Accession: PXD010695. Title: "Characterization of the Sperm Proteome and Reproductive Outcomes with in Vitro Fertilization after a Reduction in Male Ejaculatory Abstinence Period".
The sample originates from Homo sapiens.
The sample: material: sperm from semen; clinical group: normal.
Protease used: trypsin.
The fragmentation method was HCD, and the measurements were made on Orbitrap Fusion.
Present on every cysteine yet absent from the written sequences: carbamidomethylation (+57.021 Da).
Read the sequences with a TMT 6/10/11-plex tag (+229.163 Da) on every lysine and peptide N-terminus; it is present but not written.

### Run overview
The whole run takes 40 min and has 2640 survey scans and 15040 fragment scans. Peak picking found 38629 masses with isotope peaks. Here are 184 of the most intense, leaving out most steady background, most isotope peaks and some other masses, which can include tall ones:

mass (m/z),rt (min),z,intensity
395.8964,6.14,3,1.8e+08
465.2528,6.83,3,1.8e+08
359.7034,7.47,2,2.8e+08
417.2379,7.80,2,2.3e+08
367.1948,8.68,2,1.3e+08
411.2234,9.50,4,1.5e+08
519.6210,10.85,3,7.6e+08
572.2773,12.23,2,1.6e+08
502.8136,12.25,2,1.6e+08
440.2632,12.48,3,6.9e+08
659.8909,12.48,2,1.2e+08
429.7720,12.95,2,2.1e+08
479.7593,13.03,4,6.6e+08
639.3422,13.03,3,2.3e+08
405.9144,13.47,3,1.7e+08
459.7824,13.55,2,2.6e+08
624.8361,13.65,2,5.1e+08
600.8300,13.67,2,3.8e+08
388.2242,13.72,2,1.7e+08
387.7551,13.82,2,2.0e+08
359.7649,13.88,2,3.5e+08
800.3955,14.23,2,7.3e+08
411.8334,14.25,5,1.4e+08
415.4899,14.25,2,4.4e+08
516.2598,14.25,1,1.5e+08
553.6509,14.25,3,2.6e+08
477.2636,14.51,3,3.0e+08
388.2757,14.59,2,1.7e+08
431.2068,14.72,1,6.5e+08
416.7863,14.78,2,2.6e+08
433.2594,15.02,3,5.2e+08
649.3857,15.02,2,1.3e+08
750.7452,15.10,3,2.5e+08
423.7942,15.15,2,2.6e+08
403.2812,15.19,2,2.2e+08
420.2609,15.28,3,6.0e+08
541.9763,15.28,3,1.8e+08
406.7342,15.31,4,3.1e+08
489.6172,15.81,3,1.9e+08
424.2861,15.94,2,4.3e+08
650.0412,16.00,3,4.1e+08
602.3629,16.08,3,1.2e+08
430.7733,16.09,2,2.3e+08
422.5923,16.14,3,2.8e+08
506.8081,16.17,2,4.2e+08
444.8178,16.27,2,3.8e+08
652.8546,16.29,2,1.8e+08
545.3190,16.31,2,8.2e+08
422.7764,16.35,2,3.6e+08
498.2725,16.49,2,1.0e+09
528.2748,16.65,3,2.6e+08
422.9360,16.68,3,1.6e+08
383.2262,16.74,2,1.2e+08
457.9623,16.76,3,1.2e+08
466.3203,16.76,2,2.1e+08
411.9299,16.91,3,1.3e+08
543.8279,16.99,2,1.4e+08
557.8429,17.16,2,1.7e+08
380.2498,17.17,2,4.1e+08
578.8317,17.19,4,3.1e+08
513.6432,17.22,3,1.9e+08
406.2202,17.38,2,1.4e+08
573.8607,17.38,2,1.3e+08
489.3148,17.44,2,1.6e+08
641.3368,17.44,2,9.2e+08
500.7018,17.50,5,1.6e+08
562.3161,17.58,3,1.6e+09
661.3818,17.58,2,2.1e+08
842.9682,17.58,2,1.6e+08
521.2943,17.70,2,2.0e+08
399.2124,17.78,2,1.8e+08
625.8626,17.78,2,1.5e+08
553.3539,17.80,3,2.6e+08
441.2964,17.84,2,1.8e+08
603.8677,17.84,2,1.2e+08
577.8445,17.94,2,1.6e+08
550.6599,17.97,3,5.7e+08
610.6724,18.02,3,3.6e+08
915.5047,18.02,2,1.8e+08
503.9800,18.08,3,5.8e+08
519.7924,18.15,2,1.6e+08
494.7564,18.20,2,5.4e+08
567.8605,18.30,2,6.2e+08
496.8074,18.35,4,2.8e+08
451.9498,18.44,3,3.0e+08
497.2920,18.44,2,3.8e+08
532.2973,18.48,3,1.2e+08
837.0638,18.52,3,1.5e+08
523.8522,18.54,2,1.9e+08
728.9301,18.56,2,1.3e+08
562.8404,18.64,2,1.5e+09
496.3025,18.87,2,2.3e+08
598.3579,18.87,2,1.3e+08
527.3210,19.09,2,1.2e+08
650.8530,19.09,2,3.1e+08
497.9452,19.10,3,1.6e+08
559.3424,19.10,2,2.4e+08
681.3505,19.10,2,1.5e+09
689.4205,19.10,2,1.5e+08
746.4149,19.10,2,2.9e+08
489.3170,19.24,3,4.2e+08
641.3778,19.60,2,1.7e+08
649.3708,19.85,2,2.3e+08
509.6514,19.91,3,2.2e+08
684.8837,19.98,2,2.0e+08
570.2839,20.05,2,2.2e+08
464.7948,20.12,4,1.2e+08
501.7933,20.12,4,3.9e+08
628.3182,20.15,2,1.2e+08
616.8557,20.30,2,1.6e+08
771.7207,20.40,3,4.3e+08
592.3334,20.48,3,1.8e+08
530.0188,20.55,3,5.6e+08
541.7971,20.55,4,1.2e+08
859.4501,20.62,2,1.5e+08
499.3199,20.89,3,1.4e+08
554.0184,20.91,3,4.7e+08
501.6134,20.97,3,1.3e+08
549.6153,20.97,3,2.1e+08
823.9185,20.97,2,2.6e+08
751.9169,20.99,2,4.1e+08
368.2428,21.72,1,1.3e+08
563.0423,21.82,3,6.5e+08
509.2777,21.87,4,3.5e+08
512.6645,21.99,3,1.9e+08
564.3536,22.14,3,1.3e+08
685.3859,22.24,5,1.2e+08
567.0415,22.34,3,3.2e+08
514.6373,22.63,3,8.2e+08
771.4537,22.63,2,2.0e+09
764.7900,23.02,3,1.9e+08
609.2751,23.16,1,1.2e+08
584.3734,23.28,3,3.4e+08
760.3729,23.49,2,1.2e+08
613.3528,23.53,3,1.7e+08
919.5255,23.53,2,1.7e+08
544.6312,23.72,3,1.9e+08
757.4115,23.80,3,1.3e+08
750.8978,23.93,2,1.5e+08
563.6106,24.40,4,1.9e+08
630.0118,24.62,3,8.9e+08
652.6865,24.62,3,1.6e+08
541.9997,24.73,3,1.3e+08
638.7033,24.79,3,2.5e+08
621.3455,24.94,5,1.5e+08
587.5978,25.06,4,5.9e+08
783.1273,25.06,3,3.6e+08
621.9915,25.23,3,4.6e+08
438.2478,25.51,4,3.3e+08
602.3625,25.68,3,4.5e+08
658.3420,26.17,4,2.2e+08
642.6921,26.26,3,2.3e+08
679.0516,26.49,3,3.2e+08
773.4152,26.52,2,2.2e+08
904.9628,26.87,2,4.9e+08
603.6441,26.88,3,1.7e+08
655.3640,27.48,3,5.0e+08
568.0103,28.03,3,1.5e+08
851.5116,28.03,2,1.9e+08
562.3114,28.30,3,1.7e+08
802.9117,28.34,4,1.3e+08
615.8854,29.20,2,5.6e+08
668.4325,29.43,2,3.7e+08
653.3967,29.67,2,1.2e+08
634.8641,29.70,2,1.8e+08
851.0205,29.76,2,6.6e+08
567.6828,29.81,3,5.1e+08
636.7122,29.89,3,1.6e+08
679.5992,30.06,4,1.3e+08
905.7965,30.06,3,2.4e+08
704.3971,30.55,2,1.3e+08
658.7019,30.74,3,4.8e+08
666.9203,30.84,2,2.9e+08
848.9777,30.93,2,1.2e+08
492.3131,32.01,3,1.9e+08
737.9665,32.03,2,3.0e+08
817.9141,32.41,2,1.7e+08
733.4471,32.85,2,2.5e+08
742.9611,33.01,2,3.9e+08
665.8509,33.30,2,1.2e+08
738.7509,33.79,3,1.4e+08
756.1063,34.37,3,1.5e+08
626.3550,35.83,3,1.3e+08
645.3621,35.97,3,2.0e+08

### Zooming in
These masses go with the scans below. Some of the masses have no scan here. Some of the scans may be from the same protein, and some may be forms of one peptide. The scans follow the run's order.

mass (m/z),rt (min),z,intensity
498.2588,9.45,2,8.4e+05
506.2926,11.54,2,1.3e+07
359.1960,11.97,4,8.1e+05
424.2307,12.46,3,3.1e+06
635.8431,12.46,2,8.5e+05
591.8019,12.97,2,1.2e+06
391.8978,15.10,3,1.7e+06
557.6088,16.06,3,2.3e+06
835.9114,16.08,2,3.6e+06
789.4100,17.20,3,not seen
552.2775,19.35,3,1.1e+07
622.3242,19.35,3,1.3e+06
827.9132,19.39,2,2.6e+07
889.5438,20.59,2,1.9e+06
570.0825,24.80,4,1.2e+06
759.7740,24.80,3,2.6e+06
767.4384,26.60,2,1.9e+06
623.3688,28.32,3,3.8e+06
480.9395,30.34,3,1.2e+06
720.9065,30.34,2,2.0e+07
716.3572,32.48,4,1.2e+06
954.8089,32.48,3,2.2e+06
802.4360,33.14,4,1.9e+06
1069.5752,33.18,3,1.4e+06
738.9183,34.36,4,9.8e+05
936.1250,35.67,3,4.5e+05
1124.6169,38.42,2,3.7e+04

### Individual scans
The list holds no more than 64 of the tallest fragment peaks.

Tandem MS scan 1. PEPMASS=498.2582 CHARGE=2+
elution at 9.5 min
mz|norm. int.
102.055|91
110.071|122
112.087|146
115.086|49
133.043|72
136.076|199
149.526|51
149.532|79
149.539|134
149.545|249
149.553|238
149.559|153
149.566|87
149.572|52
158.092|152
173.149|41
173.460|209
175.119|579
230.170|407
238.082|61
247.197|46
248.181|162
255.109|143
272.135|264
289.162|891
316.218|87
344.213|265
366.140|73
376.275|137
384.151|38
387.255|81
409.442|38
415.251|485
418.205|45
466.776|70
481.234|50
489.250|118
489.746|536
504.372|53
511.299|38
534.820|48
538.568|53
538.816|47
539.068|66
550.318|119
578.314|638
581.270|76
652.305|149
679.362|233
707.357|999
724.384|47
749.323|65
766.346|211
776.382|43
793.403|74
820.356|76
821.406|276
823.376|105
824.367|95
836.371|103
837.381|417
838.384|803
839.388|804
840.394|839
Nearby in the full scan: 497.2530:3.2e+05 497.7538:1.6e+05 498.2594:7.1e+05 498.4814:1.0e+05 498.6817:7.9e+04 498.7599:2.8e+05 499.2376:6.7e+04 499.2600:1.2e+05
Peak annotations: none
Candidates: no reliable match

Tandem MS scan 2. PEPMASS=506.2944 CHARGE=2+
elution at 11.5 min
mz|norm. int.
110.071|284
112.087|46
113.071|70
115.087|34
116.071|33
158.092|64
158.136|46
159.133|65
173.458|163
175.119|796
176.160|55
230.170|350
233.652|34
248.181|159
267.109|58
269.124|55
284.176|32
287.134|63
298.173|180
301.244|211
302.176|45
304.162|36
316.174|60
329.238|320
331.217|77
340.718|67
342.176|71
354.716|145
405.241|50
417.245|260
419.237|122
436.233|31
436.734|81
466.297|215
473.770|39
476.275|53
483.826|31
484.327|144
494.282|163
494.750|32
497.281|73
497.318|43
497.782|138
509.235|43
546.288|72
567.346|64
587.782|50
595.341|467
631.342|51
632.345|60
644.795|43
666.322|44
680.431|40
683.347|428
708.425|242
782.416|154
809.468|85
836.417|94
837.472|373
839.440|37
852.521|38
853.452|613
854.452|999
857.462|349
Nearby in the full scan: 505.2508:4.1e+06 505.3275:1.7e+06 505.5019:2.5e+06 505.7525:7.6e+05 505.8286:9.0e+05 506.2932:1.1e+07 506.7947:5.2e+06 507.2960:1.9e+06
Peak annotations: none
Candidates: no peptide assigned

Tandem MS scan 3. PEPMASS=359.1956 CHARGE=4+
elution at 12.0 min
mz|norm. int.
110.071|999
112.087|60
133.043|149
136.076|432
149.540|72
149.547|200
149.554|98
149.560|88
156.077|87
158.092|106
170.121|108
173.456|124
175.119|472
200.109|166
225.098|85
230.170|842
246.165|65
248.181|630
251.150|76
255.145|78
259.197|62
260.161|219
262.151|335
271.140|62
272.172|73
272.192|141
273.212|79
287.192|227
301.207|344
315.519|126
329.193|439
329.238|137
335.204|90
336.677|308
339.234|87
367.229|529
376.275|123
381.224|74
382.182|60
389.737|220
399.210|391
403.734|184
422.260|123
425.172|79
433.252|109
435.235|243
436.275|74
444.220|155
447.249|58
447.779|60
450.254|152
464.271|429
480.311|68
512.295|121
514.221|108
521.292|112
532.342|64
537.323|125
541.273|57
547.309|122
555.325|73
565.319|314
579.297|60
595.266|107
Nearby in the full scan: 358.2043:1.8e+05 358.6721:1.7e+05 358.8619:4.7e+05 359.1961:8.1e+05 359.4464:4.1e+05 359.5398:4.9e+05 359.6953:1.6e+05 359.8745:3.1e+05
Peak annotations: y1 at 175.119, y2 at 272.172, y3 at 329.193, y4 at 444.220, y5 at 541.273, y5²⁺ at 271.140, b3²⁺ at 335.204, b4²⁺ at 403.734, b5²⁺ at 447.249, y1-NH3 at 158.092, y2-NH3 at 255.145, b2-NH3 at 555.325, Imm-H at 110.071, Imm-R-NH3 at 112.087, tag ion at 230.170
Candidates:
  WRPHSPDGPR	firm, 98%
Source protein: GRB10-interacting GYF protein 2 (GIGYF2, Q6Y7W6)

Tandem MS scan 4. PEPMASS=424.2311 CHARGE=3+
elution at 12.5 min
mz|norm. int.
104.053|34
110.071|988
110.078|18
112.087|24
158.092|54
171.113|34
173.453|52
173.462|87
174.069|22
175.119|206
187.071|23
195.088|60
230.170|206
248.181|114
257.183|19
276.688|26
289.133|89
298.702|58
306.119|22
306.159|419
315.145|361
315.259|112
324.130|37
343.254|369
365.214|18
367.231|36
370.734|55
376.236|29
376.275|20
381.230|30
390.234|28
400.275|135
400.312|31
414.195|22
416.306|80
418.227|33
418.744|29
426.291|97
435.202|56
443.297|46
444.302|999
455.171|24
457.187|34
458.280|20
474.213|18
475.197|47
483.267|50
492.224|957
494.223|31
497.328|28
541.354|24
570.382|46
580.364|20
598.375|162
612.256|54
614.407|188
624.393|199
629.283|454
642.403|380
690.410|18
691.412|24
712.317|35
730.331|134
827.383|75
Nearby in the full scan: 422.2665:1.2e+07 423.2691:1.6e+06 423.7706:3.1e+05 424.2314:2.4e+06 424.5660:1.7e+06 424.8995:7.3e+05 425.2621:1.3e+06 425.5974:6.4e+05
Peak annotations: y1 at 175.119, y2 at 306.159, y3 at 435.202, y4 at 492.224, y5 at 629.283, y5²⁺ at 315.145, y6 at 730.331, y7 at 827.383, y7²⁺ at 414.195, b1 at 343.254, b2 at 444.302, b3 at 541.354, b4 at 642.403, b5²⁺ at 390.234, b6²⁺ at 418.744, b7²⁺ at 483.267, y1-NH3 at 158.092, y2-NH3 at 289.133, y4-H2O at 474.213, y4-NH3 at 475.197, y5-NH3 at 612.256, y6-H2O at 712.317, b2-H2O at 426.291, b4-H2O at 624.393, b5-H2O²⁺ at 381.230, a1 at 315.259, a2 at 416.306, a4 at 614.407, precursor-H2O³⁺ at 418.227, int(GE) at 187.071, int(HG) at 195.088, int(HGE-H2O) at 306.119, int(HGE) at 324.130, int(HGEM) at 455.171, Imm-M at 104.053, Imm-H at 110.071, Imm-R-NH3 at 112.087, tag ion at 230.170
Candidates:
  LTPTHGEMR	firm, 99%
Source protein: ATP-binding cassette sub-family F member 1 (ABCF1, Q8NE71)

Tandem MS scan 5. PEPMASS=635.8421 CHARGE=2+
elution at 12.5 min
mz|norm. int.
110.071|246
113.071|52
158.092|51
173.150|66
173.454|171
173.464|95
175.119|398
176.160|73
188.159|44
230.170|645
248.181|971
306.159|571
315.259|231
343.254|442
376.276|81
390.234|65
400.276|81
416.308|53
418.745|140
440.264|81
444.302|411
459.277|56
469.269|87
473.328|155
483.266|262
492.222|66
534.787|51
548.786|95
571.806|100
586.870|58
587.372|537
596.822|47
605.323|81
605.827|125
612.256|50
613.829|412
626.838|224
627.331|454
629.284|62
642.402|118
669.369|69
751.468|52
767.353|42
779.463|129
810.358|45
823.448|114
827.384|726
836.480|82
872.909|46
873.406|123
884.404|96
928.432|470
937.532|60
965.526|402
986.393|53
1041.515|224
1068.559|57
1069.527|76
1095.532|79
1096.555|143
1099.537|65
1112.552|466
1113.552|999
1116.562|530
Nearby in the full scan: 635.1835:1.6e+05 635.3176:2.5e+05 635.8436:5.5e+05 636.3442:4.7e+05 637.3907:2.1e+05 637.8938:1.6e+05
Same neutral mass as scan 4, in a different charge state and at about the same time. The peaks in common include scan 4's b5²⁺, b6²⁺, b7²⁺, y1, y2, y4, y5 and y7.
Peak annotations: y1 at 175.119, y2 at 306.159, y4 at 492.222, y5 at 629.284, y7 at 827.384, y8 at 928.432, b1 at 343.254, b2 at 444.302, b4 at 642.402, b5 at 779.463, b5²⁺ at 390.234, b6 at 836.480, b6²⁺ at 418.745, b7 at 965.526, b7²⁺ at 483.266, b8²⁺ at 548.786, y1-NH3 at 158.092, y5-NH3 at 612.256, y7-NH3 at 810.358, a1 at 315.259, a2 at 416.308, a5 at 751.468, a7 at 937.532, precursor-H2O²⁺ at 626.838, precursor-NH3²⁺ at 627.331, Imm-H at 110.071, tag ion at 230.170
Candidates:
  LTPTHGEMR	firm, 99%
Source protein: ATP-binding cassette sub-family F member 1 (ABCF1, Q8NE71)

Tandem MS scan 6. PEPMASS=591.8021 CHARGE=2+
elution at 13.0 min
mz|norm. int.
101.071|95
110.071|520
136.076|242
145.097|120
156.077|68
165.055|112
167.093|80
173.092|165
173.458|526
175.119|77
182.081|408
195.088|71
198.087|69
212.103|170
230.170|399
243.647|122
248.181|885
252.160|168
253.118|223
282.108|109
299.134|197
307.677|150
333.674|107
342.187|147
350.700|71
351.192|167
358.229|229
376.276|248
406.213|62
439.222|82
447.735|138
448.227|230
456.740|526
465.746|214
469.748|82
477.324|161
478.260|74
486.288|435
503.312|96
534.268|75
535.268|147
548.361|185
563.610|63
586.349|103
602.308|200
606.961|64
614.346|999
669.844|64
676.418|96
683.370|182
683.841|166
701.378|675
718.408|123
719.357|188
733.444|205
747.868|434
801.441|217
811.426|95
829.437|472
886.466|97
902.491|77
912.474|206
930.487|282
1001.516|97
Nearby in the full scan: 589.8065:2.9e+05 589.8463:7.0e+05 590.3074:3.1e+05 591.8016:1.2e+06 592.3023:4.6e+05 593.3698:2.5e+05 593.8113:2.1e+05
Peak annotations: y1 at 182.081, y2 at 253.118, b1 at 358.229, b2 at 486.288, b3 at 614.346, b4 at 701.378, b5 at 829.437, b6 at 930.487, b7 at 1001.516, b4-H2O at 683.370, b5-H2O at 811.426, b6-H2O at 912.474, a3 at 586.349, a5 at 801.441, a6 at 902.491, Imm-Q at 101.071, Imm-Y at 136.076, tag ion at 230.170
Candidates:
  QQQSQTAY	firm, 99%
Source protein: Eukaryotic translation initiation factor 3 subunit C-like protein (EIF3CL, B5ME19) (or a close relative)

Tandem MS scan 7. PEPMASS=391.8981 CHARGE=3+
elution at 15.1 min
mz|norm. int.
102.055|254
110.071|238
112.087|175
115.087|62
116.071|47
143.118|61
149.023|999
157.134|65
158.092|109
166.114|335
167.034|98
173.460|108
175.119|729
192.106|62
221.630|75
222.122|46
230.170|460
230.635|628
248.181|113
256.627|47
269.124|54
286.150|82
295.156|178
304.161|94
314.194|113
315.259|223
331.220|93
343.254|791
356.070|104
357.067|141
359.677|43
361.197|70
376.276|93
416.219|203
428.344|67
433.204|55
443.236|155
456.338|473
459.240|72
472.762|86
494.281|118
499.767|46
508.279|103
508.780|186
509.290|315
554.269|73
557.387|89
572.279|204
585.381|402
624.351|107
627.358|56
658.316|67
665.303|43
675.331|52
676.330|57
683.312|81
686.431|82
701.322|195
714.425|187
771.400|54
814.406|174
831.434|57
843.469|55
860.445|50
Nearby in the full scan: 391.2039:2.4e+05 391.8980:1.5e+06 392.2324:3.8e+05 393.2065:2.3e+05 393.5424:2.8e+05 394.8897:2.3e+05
Peak annotations: y1 at 175.119, y2 at 331.220, y2²⁺ at 166.114, y3²⁺ at 230.635, y4²⁺ at 295.156, y5²⁺ at 359.677, y6 at 831.434, y6²⁺ at 416.219, b1 at 343.254, b2 at 456.338, b3 at 585.381, b4 at 714.425, b5 at 843.469, y1-NH3 at 158.092, y2-NH3 at 314.194, y3-NH3 at 443.236, y3-H2O²⁺ at 221.630, y3-NH3²⁺ at 222.122, y4-NH3 at 572.279, y4-H2O²⁺ at 286.150, y5-NH3 at 701.322, y6-NH3 at 814.406, a1 at 315.259, a2 at 428.344, a3 at 557.387, a4 at 686.431, Imm-E at 102.055, Imm-R-NH3 at 112.087, tag ion at 230.170
Candidates:
  LLEEERR	firm, 99%
Source protein: ATP-binding cassette sub-family F member 1 (ABCF1, Q8NE71) (or a close relative)

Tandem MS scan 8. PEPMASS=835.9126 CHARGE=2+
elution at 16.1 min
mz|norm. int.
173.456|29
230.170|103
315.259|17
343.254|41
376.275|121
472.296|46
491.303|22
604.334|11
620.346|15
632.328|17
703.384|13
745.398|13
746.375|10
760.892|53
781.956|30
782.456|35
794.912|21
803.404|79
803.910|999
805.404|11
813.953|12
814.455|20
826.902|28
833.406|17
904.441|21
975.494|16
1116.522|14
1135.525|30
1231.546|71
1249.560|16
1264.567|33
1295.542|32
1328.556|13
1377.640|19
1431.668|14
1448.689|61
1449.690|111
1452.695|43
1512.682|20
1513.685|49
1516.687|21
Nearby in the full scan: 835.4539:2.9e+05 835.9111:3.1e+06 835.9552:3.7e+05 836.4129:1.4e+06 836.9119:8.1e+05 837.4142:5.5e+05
Peak annotations: y1 at 376.275, y2 at 491.303, y3 at 620.346, y10 at 1328.556, b1 at 343.254, b2 at 472.296, b3 at 632.328, b5 at 746.375, b6 at 833.406, b7 at 904.441, b10 at 1295.542, y4-CH4SO at 703.384, y8-CH4SO at 975.494, y9-CH4SO at 1135.525, y10-CH4SO at 1264.567, b9-CH4SO at 1116.522, b10-CH4SO at 1231.546, a1 at 315.259, a3 at 604.334, a6 at 805.404, precursor-CH4SO²⁺ at 803.910, precursor-H2O²⁺ at 826.902, tag ion at 230.170
Candidates:
  LECGGSAM[+15.9949]EDK	firm, 99%
Source protein: Retinaldehyde dehydrogenase 3 (ALDH1A3, P47895)

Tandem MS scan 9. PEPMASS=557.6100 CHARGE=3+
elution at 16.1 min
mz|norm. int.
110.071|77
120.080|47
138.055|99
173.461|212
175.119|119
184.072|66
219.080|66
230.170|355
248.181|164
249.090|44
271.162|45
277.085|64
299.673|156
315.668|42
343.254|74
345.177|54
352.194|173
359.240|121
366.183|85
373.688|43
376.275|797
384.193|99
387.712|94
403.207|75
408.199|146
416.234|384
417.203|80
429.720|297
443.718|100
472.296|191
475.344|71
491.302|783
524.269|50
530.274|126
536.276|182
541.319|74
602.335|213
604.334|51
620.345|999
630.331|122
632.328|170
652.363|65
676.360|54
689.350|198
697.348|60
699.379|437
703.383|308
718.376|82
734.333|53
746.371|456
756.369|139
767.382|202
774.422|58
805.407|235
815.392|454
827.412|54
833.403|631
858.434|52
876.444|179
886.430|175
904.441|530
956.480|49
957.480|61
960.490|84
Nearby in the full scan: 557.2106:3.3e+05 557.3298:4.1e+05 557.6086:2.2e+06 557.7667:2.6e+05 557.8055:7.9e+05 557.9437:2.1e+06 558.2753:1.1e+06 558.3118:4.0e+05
The same neutral mass as scan 8, at another charge and at about the same time. Recurring here: scan 8's b2, b3, b5, b6, b7, y1, y2 and y3.
Peak annotations: y1 at 376.275, y2 at 491.302, y3 at 620.345, y4 at 767.382, y4²⁺ at 384.193, b1 at 343.254, b2 at 472.296, b3 at 632.328, b4 at 689.350, b5 at 746.371, b6 at 833.403, b7 at 904.441, y3-H2O at 602.335, y4-CH4SO at 703.383, y4-CH4SO²⁺ at 352.194, y5-CH4SO at 774.422, b6-H2O at 815.392, b7-H2O at 886.430, a3 at 604.334, a5 at 718.376, a6 at 805.407, a7 at 876.444, precursor-CH4SO³⁺ at 536.276, int(AM[+15.9949]) at 219.080, int(M[+15.9949]E-CO) at 249.090, int(M[+15.9949]E) at 277.085, tag ion at 230.170
Candidates:
  LECGGSAM[+15.9949]EDK	firm, 99%
Source protein: Retinaldehyde dehydrogenase 3 (ALDH1A3, P47895)
Probably mixed in: ADPQDALR (2+), giving y1 at 175.119, y3 at 359.240, b2 at 416.234, y6 at 699.379, b5 at 756.369, b6 at 827.412

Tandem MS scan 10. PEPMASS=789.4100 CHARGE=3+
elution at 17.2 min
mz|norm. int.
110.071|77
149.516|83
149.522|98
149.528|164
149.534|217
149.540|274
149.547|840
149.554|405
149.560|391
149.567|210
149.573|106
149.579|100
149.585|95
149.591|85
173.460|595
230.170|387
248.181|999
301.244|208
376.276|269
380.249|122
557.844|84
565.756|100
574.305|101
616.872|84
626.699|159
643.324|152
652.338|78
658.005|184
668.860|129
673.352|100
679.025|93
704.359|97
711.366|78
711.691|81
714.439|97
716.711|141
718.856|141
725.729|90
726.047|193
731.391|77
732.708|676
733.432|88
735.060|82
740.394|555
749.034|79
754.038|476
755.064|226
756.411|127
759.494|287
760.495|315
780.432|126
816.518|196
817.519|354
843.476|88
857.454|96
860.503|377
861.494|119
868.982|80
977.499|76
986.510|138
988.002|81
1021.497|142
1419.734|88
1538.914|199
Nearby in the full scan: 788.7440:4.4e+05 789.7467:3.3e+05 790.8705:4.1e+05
Peak annotations: none
Candidates: unassigned

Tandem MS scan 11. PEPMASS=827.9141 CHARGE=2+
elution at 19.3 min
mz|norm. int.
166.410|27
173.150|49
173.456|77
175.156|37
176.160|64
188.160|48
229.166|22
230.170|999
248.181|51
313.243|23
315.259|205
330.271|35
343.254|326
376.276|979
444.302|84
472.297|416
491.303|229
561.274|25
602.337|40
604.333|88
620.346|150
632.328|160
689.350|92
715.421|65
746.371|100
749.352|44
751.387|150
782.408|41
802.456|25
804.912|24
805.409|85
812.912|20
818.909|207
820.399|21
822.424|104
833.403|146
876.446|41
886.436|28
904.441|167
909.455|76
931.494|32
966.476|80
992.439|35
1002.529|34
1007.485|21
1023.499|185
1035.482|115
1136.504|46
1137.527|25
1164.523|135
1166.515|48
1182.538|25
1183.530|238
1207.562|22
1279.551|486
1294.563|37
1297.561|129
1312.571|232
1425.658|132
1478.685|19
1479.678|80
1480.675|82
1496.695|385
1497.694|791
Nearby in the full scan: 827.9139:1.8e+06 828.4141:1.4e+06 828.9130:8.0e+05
Compared with scan 9, the neutral mass is about 15.99 Da lighter. Shared peaks include scan 9's b3, b4, b5, b6, b7, y1, y2 and y3. Moved by the same mass: that scan's y4 to 751.387.
Peak annotations: y1 at 376.276, y2 at 491.303, y3 at 620.346, y4 at 751.387, y5 at 822.424, y6 at 909.455, y7 at 966.476, y8 at 1023.499, y9 at 1183.530, y10 at 1312.571, b1 at 343.254, b2 at 472.297, b3 at 632.328, b4 at 689.350, b5 at 746.371, b6 at 833.403, b7 at 904.441, b8 at 1035.482, b9 at 1164.523, b10 at 1279.551, y3-H2O at 602.337, y10-H2O at 1294.563, b7-H2O at 886.436, a1 at 315.259, a2 at 444.302, a3 at 604.333, a6 at 805.409, a7 at 876.446, a8 at 1007.485, precursor-H2O²⁺ at 818.909, tag ion at 230.170
Candidates:
  LECGGSAMEDK	firm, 99%
Source protein: Retinaldehyde dehydrogenase 3 (ALDH1A3, P47895)

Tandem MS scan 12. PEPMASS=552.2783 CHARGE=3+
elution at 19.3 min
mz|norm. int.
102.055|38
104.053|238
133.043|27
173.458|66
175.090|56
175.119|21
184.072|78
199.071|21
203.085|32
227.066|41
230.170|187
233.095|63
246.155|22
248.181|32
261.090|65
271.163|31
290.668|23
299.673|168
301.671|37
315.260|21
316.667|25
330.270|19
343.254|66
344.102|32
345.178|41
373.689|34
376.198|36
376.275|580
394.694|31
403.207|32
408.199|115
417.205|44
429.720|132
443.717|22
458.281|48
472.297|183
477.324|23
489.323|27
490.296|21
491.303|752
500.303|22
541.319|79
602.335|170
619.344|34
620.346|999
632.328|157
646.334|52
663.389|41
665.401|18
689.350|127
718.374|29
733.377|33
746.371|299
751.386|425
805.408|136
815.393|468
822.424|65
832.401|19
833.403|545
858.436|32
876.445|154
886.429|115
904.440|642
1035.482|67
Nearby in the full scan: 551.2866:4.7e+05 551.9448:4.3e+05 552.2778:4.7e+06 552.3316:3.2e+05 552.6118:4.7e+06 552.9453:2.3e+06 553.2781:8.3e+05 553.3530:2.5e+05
Same neutral mass as scan 11, in a different charge state and at about the same time. Shared peaks include that scan's b6, b7, b8, y1, y2, y3, y4 and y5.
Peak annotations: y1 at 376.275, y2 at 491.303, y2²⁺ at 246.155, y3 at 620.346, y4 at 751.386, y4²⁺ at 376.198, y5 at 822.424, b1 at 343.254, b2 at 472.297, b3 at 632.328, b4 at 689.350, b5 at 746.371, b6 at 833.403, b7 at 904.440, b8 at 1035.482, y3-H2O at 602.335, y3-H2O²⁺ at 301.671, y4-H2O at 733.377, b6-H2O at 815.393, b7-H2O at 886.429, a1 at 315.260, a5 at 718.374, a6 at 805.408, a7 at 876.445, int(AM-CO) at 175.090, int(AM) at 203.085, int(ME-CO) at 233.095, int(ME) at 261.090, Imm-E at 102.055, Imm-M at 104.053, Imm-C(cam) at 133.043, tag ion at 230.170
Candidates:
  LECGGSAMEDK	firm, 99%
Source protein: Retinaldehyde dehydrogenase 3 (ALDH1A3, P47895)

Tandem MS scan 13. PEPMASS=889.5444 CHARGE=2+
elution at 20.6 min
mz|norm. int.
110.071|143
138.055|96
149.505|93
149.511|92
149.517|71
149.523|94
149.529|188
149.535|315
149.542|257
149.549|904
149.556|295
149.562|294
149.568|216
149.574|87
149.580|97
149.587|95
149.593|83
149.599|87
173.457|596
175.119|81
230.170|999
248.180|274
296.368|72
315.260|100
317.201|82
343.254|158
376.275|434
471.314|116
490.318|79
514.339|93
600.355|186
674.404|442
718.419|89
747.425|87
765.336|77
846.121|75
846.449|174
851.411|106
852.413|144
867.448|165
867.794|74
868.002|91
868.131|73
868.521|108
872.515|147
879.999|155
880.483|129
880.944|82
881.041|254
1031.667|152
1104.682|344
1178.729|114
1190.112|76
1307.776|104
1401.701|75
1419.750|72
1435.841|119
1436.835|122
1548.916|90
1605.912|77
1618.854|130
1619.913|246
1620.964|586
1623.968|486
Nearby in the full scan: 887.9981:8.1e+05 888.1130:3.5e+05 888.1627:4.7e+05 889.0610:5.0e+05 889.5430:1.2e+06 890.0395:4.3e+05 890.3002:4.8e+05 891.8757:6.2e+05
Peak annotations: y1 at 376.275, y2 at 490.318, y4 at 674.404, y5 at 1031.667, y6 at 1178.729, y7 at 1307.776, y8 at 1435.841, y8²⁺ at 718.419, b1 at 343.254, b2 at 471.314, b3 at 600.355, b4 at 747.425, b5 at 1104.682, a1 at 315.260, tag ion at 230.170, y8 M+1 at 1436.835
Candidates:
  IQEFKPSNK	firm, 99%
Source protein: Ubiquitin-like modifier-activating enzyme 6 (UBA6, A0AVT1)

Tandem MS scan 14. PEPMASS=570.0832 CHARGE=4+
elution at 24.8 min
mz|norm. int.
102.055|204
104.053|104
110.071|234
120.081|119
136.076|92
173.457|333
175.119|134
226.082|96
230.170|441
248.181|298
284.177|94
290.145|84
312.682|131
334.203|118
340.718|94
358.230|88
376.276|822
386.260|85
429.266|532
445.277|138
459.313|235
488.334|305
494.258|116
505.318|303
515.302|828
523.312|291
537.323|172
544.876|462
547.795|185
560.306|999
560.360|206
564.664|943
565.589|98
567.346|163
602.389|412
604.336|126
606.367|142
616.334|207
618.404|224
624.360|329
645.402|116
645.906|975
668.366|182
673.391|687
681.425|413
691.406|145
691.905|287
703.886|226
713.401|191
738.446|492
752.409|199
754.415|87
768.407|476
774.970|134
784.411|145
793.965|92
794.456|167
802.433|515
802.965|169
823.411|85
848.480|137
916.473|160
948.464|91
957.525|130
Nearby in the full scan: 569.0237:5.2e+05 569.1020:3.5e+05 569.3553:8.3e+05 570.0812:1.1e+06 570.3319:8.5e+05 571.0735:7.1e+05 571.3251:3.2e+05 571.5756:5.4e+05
Peak annotations: y1 at 376.276, y2 at 505.318, y3 at 618.404, y4²⁺ at 488.334, y5²⁺ at 544.876, y6²⁺ at 602.389, y7²⁺ at 645.906, y8²⁺ at 681.425, y9²⁺ at 738.446, y10²⁺ at 802.965, b1 at 358.230, b2 at 429.266, b3 at 560.306, b4 at 673.391, b5 at 802.433, b6 at 916.473, y10-H2O²⁺ at 793.965, y10-NH3²⁺ at 794.456, Imm-E at 102.055, Imm-M at 104.053, tag ion at 230.170
Candidates:
  QAMLENASDIKLEK	firm, 99%
Source protein: ATP-binding cassette sub-family F member 1 (ABCF1, Q8NE71)

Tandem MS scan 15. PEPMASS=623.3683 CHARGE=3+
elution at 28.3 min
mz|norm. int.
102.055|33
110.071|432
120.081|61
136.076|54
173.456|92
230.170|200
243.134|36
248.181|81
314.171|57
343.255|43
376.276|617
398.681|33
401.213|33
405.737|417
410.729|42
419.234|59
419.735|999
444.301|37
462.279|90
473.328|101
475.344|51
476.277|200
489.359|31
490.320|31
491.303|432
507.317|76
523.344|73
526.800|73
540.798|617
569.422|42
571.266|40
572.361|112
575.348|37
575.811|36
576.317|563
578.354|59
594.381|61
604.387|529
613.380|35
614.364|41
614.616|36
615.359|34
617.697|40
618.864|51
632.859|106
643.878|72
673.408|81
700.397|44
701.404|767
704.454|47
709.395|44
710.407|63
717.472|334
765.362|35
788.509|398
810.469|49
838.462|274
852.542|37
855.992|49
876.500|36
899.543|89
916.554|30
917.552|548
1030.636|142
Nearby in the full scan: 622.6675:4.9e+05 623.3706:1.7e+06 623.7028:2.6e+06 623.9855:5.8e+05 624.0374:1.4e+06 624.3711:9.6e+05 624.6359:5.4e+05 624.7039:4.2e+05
Peak annotations: y1 at 376.276, y2 at 491.303, y3 at 604.387, y4 at 717.472, y5 at 788.509, y6 at 917.552, y7 at 1030.636, b1 at 343.255, b2 at 444.301, b3 at 572.361, b4 at 701.404, b5 at 838.462, b5²⁺ at 419.735, b6²⁺ at 476.277, b7²⁺ at 540.798, b8²⁺ at 576.317, b9²⁺ at 632.859, y6-H2O at 899.543, y8-H2O²⁺ at 575.348, b5-H2O²⁺ at 410.729, a4 at 673.408, a5 at 810.469, precursor-NH3³⁺ at 617.697, int(IE) at 243.134, int(IEA) at 314.171, Imm-E at 102.055, Imm-H at 110.071, tag ion at 230.170
Candidates:
  LTQEHIEALLDK	firm, 99%
Source protein: Serine/threonine-protein kinase B-raf (BRAF, P15056)

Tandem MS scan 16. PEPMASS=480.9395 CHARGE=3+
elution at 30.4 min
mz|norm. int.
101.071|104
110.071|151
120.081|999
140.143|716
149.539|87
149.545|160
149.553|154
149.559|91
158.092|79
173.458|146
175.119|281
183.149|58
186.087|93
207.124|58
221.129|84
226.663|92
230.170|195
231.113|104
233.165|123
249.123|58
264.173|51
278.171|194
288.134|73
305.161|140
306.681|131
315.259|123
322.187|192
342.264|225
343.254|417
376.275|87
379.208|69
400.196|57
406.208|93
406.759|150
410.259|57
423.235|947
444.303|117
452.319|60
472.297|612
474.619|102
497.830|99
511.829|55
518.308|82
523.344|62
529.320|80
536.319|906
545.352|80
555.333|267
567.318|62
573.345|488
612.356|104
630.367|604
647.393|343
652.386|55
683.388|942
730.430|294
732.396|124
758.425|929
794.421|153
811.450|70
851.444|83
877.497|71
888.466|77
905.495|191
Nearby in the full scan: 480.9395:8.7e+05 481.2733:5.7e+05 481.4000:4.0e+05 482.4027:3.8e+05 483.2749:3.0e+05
Peak annotations: y1 at 175.119, y2 at 322.187, y3 at 423.235, y4 at 536.319, y5 at 683.388, y6 at 811.450, b1 at 343.254, b2 at 472.297, b3 at 573.345, b4 at 630.367, b5 at 758.425, b6 at 905.495, y1-NH3 at 158.092, y2-NH3 at 305.161, y3-NH3 at 406.208, y4-H2O at 518.308, y6-NH3 at 794.421, y7-NH3 at 851.444, b3-H2O at 555.333, b4-H2O at 612.356, b6-NH3 at 888.466, a1 at 315.259, a2 at 444.303, a3 at 545.352, a5 at 730.430, a6 at 877.497, int(GQ) at 186.087, int(TF-CO) at 221.129, int(TF-H2O) at 231.113, int(TF) at 249.123, Imm-Q at 101.071, Imm-F at 120.081, tag ion at 230.170
Candidates:
  LETGQFLTFR	firm, 99%
Source protein: Ubiquitin-like modifier-activating enzyme 6 (UBA6, A0AVT1)

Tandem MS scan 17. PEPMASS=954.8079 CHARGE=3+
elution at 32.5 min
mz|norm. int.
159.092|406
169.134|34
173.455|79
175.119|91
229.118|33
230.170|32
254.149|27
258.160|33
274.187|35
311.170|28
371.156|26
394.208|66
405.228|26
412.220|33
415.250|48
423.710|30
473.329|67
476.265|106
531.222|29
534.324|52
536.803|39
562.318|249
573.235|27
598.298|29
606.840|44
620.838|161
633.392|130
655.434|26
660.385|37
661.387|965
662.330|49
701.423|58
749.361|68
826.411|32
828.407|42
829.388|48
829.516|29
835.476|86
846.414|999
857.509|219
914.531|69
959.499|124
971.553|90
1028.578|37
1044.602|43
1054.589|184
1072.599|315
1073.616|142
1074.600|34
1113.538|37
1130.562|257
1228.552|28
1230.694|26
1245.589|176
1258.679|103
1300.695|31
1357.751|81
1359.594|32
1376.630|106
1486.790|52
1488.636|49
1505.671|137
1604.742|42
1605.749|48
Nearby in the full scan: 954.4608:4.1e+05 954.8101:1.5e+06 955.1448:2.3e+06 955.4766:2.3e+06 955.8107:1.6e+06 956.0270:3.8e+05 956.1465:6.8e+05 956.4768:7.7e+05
Peak annotations: y1 at 175.119, y2 at 274.187, y3 at 405.228, y4 at 476.265, y6 at 662.330, y7 at 749.361, y8 at 846.414, y8²⁺ at 423.710, y9 at 959.499, y11 at 1130.562, y12 at 1245.589, y13 at 1376.630, y14 at 1505.671, y15 at 1604.742, b2 at 415.250, b3 at 562.318, b4 at 661.387, b6 at 857.509, b7 at 914.531, b8 at 971.553, b9 at 1072.599, b10 at 1258.679, b11 at 1357.751, b12 at 1486.790, y8-H2O at 828.407, y8-NH3 at 829.388, y11-NH3 at 1113.538, y12-NH3 at 1228.552, y13-NH3 at 1359.594, y14-NH3 at 1488.636, b9-H2O at 1054.589, a3 at 534.324, a4 at 633.392, a6 at 829.516, a9 at 1044.602, int(VE) at 229.118, int(PVG) at 254.149, int(PVGG) at 311.170, int(PSGE) at 371.156, int(NLPS) at 412.220, int(PSGEAM) at 573.235, int(PVGGTW) at 598.298, Imm-W at 159.092, tag ion at 230.170, y15 M+1 at 1605.749
Candidates:
  GQFVPVGGTWVEMDGNLPSGEAMVR	firm, 99%
Source protein: Alpha-mannosidase 2C1 (MAN2C1, Q9NTJ4)

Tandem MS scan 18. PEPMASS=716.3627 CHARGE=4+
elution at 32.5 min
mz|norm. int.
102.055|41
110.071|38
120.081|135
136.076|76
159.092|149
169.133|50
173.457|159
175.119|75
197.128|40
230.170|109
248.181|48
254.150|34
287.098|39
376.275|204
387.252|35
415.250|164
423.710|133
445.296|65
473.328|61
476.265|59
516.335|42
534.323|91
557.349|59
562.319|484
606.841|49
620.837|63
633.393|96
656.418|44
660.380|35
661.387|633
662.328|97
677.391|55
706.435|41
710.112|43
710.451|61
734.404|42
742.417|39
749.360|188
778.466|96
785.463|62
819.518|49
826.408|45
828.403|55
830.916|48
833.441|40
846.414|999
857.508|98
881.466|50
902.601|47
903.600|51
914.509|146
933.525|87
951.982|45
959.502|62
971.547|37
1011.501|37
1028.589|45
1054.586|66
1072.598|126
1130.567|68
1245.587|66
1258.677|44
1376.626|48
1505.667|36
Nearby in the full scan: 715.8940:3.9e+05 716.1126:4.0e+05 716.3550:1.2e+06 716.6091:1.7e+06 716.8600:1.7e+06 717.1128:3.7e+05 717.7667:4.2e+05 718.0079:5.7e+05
The same neutral mass as scan 17, at another charge and at about the same time. Shared peaks include that scan's y7, y8, y8²⁺, y9, y11, y12, y13 and y14.
Peak annotations: y1 at 175.119, y4 at 476.265, y6 at 662.328, y7 at 749.360, y8 at 846.414, y8²⁺ at 423.710, y9 at 959.502, y11 at 1130.567, y12 at 1245.587, y13 at 1376.626, y14 at 1505.667, b2 at 415.250, b3 at 562.319, b4 at 661.387, b6 at 857.508, b8 at 971.547, b9 at 1072.598, b10 at 1258.677, y8-H2O at 828.403, b9-H2O at 1054.586, a2 at 387.252, a3 at 534.323, a4 at 633.393, int(VP-CO) at 169.133, int(VP) at 197.128, int(PVG) at 254.150, int(DGN) at 287.098, Imm-E at 102.055, Imm-F at 120.081, Imm-W at 159.092, tag ion at 230.170
Candidates:
  GQFVPVGGTWVEMDGNLPSGEAMVR	good, 90%
Source protein: Alpha-mannosidase 2C1 (MAN2C1, Q9NTJ4)

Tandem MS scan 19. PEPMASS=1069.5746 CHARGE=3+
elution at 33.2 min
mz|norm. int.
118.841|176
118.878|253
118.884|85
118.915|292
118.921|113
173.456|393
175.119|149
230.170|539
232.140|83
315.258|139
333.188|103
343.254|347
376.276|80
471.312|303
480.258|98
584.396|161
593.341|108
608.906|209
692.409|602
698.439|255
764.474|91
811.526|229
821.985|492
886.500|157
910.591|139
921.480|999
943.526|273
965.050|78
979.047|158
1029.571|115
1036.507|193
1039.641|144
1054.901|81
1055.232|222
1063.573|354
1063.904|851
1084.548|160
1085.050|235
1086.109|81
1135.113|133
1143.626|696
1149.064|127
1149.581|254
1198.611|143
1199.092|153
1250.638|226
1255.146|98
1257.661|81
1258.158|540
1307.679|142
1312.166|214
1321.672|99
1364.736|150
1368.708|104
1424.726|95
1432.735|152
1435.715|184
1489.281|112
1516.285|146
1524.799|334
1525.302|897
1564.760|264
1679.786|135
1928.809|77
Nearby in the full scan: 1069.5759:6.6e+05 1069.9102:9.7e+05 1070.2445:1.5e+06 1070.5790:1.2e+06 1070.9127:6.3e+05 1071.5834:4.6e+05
Peak annotations: y1 at 175.119, y2 at 232.140, y3 at 333.188, y4 at 480.258, y5 at 593.341, y6 at 692.409, y9 at 921.480, y10 at 1036.507, y11 at 1149.581, y12 at 1250.638, y13 at 1321.672, y14 at 1435.715, y15 at 1564.760, y16 at 1679.786, y18²⁺ at 1084.548, y19²⁺ at 1149.064, y20²⁺ at 1198.611, y21²⁺ at 1255.146, y22²⁺ at 1312.166, y23²⁺ at 1368.708, y24²⁺ at 1432.735, b1 at 343.254, b2 at 471.312, b3 at 584.396, b4 at 698.439, b5 at 811.526, b6 at 910.591, b7 at 1039.641, b9²⁺ at 764.474, b10²⁺ at 821.985, b11²⁺ at 886.500, b12²⁺ at 943.526, b13²⁺ at 979.047, b14²⁺ at 1029.571, b15²⁺ at 1086.109, b16²⁺ at 1143.626, b19²⁺ at 1258.158, b16-NH3²⁺ at 1135.113, a1 at 315.258, precursor-H2O³⁺ at 1063.573, precursor-NH3³⁺ at 1063.904, tag ion at 230.170, y18²⁺ M+1 at 1085.050
Candidates:
  LQLNIVEMKDENATLDGGDVLFTGR	firm, 99%
Source protein: N(G),N(G)-dimethylarginine dimethylaminohydrolase 1 (DDAH1, O94760)

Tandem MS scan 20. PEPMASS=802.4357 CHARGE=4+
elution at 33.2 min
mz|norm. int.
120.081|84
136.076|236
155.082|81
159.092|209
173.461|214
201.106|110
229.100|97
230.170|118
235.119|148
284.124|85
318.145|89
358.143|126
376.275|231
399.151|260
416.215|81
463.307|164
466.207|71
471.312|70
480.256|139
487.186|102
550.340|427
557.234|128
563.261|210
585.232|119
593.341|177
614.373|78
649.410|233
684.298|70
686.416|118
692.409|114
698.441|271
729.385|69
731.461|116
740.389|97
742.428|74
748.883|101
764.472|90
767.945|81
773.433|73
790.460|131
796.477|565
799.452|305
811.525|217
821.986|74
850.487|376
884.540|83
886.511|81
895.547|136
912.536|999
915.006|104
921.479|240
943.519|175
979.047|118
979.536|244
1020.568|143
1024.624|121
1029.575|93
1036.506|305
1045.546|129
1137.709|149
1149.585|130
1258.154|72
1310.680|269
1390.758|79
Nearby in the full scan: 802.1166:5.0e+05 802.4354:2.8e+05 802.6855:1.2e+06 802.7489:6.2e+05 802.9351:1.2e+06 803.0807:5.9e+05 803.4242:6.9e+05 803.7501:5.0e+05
Same neutral mass as scan 19, in a different charge state and at about the same time. The peaks in common include that scan's b14²⁺, b19²⁺, y4, y5, y6, y9, y10 and y11.
Peak annotations: y4 at 480.256, y5 at 593.341, y6 at 692.409, y9 at 921.479, y10 at 1036.506, y11 at 1149.585, b2 at 471.312, b4 at 698.441, b5 at 811.525, b9²⁺ at 764.472, b10²⁺ at 821.986, b11²⁺ at 886.511, b12²⁺ at 943.519, b13²⁺ at 979.047, b14²⁺ at 1029.575, b19²⁺ at 1258.154, b14-H2O²⁺ at 1020.568, Imm-F at 120.081, tag ion at 230.170
Candidates:
  LQLNIVEMKDENATLDGGDVLFTGR	firm, 99%
Source protein: N(G),N(G)-dimethylarginine dimethylaminohydrolase 1 (DDAH1, O94760)

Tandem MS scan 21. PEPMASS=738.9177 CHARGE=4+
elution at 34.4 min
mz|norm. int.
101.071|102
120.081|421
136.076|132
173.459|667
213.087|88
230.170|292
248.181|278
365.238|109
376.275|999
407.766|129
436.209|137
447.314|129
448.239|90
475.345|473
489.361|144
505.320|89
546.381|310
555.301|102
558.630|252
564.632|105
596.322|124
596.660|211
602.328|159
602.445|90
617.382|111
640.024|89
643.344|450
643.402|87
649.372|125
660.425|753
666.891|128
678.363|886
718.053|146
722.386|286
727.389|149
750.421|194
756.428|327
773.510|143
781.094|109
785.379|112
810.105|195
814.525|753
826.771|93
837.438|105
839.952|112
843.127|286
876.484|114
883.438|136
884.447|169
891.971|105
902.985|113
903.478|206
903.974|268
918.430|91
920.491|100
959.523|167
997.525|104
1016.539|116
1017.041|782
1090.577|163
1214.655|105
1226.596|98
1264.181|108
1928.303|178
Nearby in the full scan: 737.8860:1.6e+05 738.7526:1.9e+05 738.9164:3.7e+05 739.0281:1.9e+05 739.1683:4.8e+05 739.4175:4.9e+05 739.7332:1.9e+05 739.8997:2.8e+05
Peak annotations: y1 at 376.275, y2 at 475.345, y3 at 546.381, y4 at 660.425, y5 at 773.510, b1 at 448.239, b8²⁺ at 722.386, b10³⁺ at 564.632, b11²⁺ at 902.985, b11³⁺ at 602.328, b12²⁺ at 959.523, b12³⁺ at 640.024, b13²⁺ at 1017.041, b13³⁺ at 678.363, b14²⁺ at 1090.577, b14³⁺ at 727.389, b17³⁺ at 826.771, y4-NH3 at 643.402, b10-H2O²⁺ at 837.438, Imm-F at 120.081, tag ion at 230.170
Candidates:
  W[+31.9898]TVHGKEDFTLLDFINAVK	good, 90%
Source protein: Ubiquitin-like modifier-activating enzyme 6 (UBA6, A0AVT1)

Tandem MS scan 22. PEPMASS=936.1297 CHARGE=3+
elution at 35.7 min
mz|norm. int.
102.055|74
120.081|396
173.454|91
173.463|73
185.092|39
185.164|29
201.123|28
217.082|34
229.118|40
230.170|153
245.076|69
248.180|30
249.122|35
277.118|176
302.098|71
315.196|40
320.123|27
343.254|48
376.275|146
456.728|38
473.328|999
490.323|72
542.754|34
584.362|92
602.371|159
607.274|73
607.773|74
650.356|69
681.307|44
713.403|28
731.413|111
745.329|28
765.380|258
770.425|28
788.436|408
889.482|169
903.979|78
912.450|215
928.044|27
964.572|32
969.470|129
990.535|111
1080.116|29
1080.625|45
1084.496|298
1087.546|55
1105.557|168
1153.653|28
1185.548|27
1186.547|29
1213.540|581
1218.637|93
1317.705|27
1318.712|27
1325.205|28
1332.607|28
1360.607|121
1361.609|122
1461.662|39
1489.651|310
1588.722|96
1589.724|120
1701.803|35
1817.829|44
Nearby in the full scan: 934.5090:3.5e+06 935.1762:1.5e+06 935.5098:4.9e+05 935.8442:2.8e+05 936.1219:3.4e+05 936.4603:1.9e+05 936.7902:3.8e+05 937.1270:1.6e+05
Peak annotations: y1 at 376.275, y2 at 473.328, y3 at 602.371, y4 at 731.413, y5 at 788.436, y6 at 889.482, y7 at 990.535, y8 at 1105.557, y9 at 1218.637, y10 at 1317.705, b1 at 343.254, b2 at 490.323, b3 at 650.356, b4 at 765.380, b5 at 912.450, b6 at 969.470, b7 at 1084.496, b8 at 1213.540, b9 at 1360.607, b10 at 1489.651, b11 at 1588.722, b12 at 1701.803, y3-H2O at 584.362, y4-H2O at 713.403, y5-H2O at 770.425, y8-H2O at 1087.546, a8 at 1185.548, a9 at 1332.607, a10 at 1461.662, int(EV-CO) at 201.123, int(DT) at 217.082, int(EV) at 229.118, int(DE) at 245.076, int(EF-CO) at 249.122, int(EF) at 277.118, int(GDE) at 302.098, int(DFG) at 320.123, Imm-E at 102.055, Imm-F at 120.081, tag ion at 230.170, a8 M+1 at 1186.547, y10 M+1 at 1318.712, b9 M+1 at 1361.609, b11 M+1 at 1589.724
Candidates:
  LFCDFGDEFEVLDTTGEEPK	good, 90%
Source protein: Ubiquitin-like modifier-activating enzyme 6 (UBA6, A0AVT1)

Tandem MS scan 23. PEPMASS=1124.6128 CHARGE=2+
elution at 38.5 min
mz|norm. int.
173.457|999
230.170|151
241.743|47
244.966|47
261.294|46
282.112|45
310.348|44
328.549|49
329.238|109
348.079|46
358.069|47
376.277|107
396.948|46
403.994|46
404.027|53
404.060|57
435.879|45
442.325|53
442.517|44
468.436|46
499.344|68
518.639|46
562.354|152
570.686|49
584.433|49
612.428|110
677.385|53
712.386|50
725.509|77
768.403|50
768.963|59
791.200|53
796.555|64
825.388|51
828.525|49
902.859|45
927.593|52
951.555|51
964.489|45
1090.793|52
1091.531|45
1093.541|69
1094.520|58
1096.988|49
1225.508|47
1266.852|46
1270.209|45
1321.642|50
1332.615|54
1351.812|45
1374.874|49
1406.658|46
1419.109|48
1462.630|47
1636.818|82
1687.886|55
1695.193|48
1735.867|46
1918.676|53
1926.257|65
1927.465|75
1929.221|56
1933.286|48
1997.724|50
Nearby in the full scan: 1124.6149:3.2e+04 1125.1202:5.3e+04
Peak annotations: y1 at 376.277, y2 at 562.354, y3 at 677.385, y6 at 964.489, y7 at 1093.541, y9 at 1321.642, y12 at 1636.818, b1 at 329.238, b2 at 442.325, b3 at 499.344, b4 at 612.428, b5 at 725.509, b6 at 796.555, b7 at 927.593, a4 at 584.433, tag ion at 230.170
Candidates:
  VLGILAMIDEGETDWK	good, 90%
Source protein: Inorganic pyrophosphatase (PPA1, Q15181)

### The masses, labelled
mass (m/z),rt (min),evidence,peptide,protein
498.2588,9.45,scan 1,unassigned,-
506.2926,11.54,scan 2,unassigned,-
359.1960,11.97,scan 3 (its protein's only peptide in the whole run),WRPHSPDGPR,GIGYF2 (rests on one peptide)
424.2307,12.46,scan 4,LTPTHGEMR,ABCF1
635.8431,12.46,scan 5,LTPTHGEMR,ABCF1
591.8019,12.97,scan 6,QQQSQTAY,EIF3CL (or a close relative)
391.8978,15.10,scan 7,LLEEERR,ABCF1 (or a close relative)
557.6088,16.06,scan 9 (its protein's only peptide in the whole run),LECGGSAM[+15.9949]EDK,ALDH1A3 (rests on one peptide)
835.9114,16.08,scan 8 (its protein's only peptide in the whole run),LECGGSAM[+15.9949]EDK,ALDH1A3 (rests on one peptide)
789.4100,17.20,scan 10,unassigned,-
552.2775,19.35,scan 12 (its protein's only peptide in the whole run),LECGGSAMEDK,ALDH1A3 (rests on one peptide)
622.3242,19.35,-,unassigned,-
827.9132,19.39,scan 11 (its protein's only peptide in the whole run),LECGGSAMEDK,ALDH1A3 (rests on one peptide)
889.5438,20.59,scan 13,IQEFKPSNK,UBA6
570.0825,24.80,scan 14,QAMLENASDIKLEK,ABCF1
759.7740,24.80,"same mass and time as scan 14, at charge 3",QAMLENASDIKLEK,ABCF1
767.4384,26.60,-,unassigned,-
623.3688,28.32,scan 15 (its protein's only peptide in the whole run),LTQEHIEALLDK,BRAF (rests on one peptide)
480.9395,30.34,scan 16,LETGQFLTFR,UBA6
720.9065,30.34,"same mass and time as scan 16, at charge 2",LETGQFLTFR,UBA6
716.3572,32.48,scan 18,GQFVPVGGTWVEMDGNLPSGEAMVR,MAN2C1
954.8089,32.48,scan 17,GQFVPVGGTWVEMDGNLPSGEAMVR,MAN2C1
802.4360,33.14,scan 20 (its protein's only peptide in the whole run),LQLNIVEMKDENATLDGGDVLFTGR,DDAH1 (rests on one peptide)
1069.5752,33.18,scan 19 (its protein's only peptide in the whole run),LQLNIVEMKDENATLDGGDVLFTGR,DDAH1 (rests on one peptide)
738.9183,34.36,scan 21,W[+31.9898]TVHGKEDFTLLDFINAVK,UBA6
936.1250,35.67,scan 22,LFCDFGDEFEVLDTTGEEPK,UBA6
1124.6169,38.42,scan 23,VLGILAMIDEGETDWK,PPA1

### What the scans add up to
- Scans 4, 5, 7 and 14: 3 peptides of ATP-binding cassette sub-family F member 1 (ABCF1, Q8NE71). These scans cover residues 295-308, 390-396 and 675-683 of its 845 residues. 1 of the peptides could also come from a close relative.
- Scans 13, 16, 21 and 22: 4 peptides of Ubiquitin-like modifier-activating enzyme 6 (UBA6, A0AVT1). These scans cover residues 195-214, 239-248, 792-800 and 958-976 of its 1052 residues.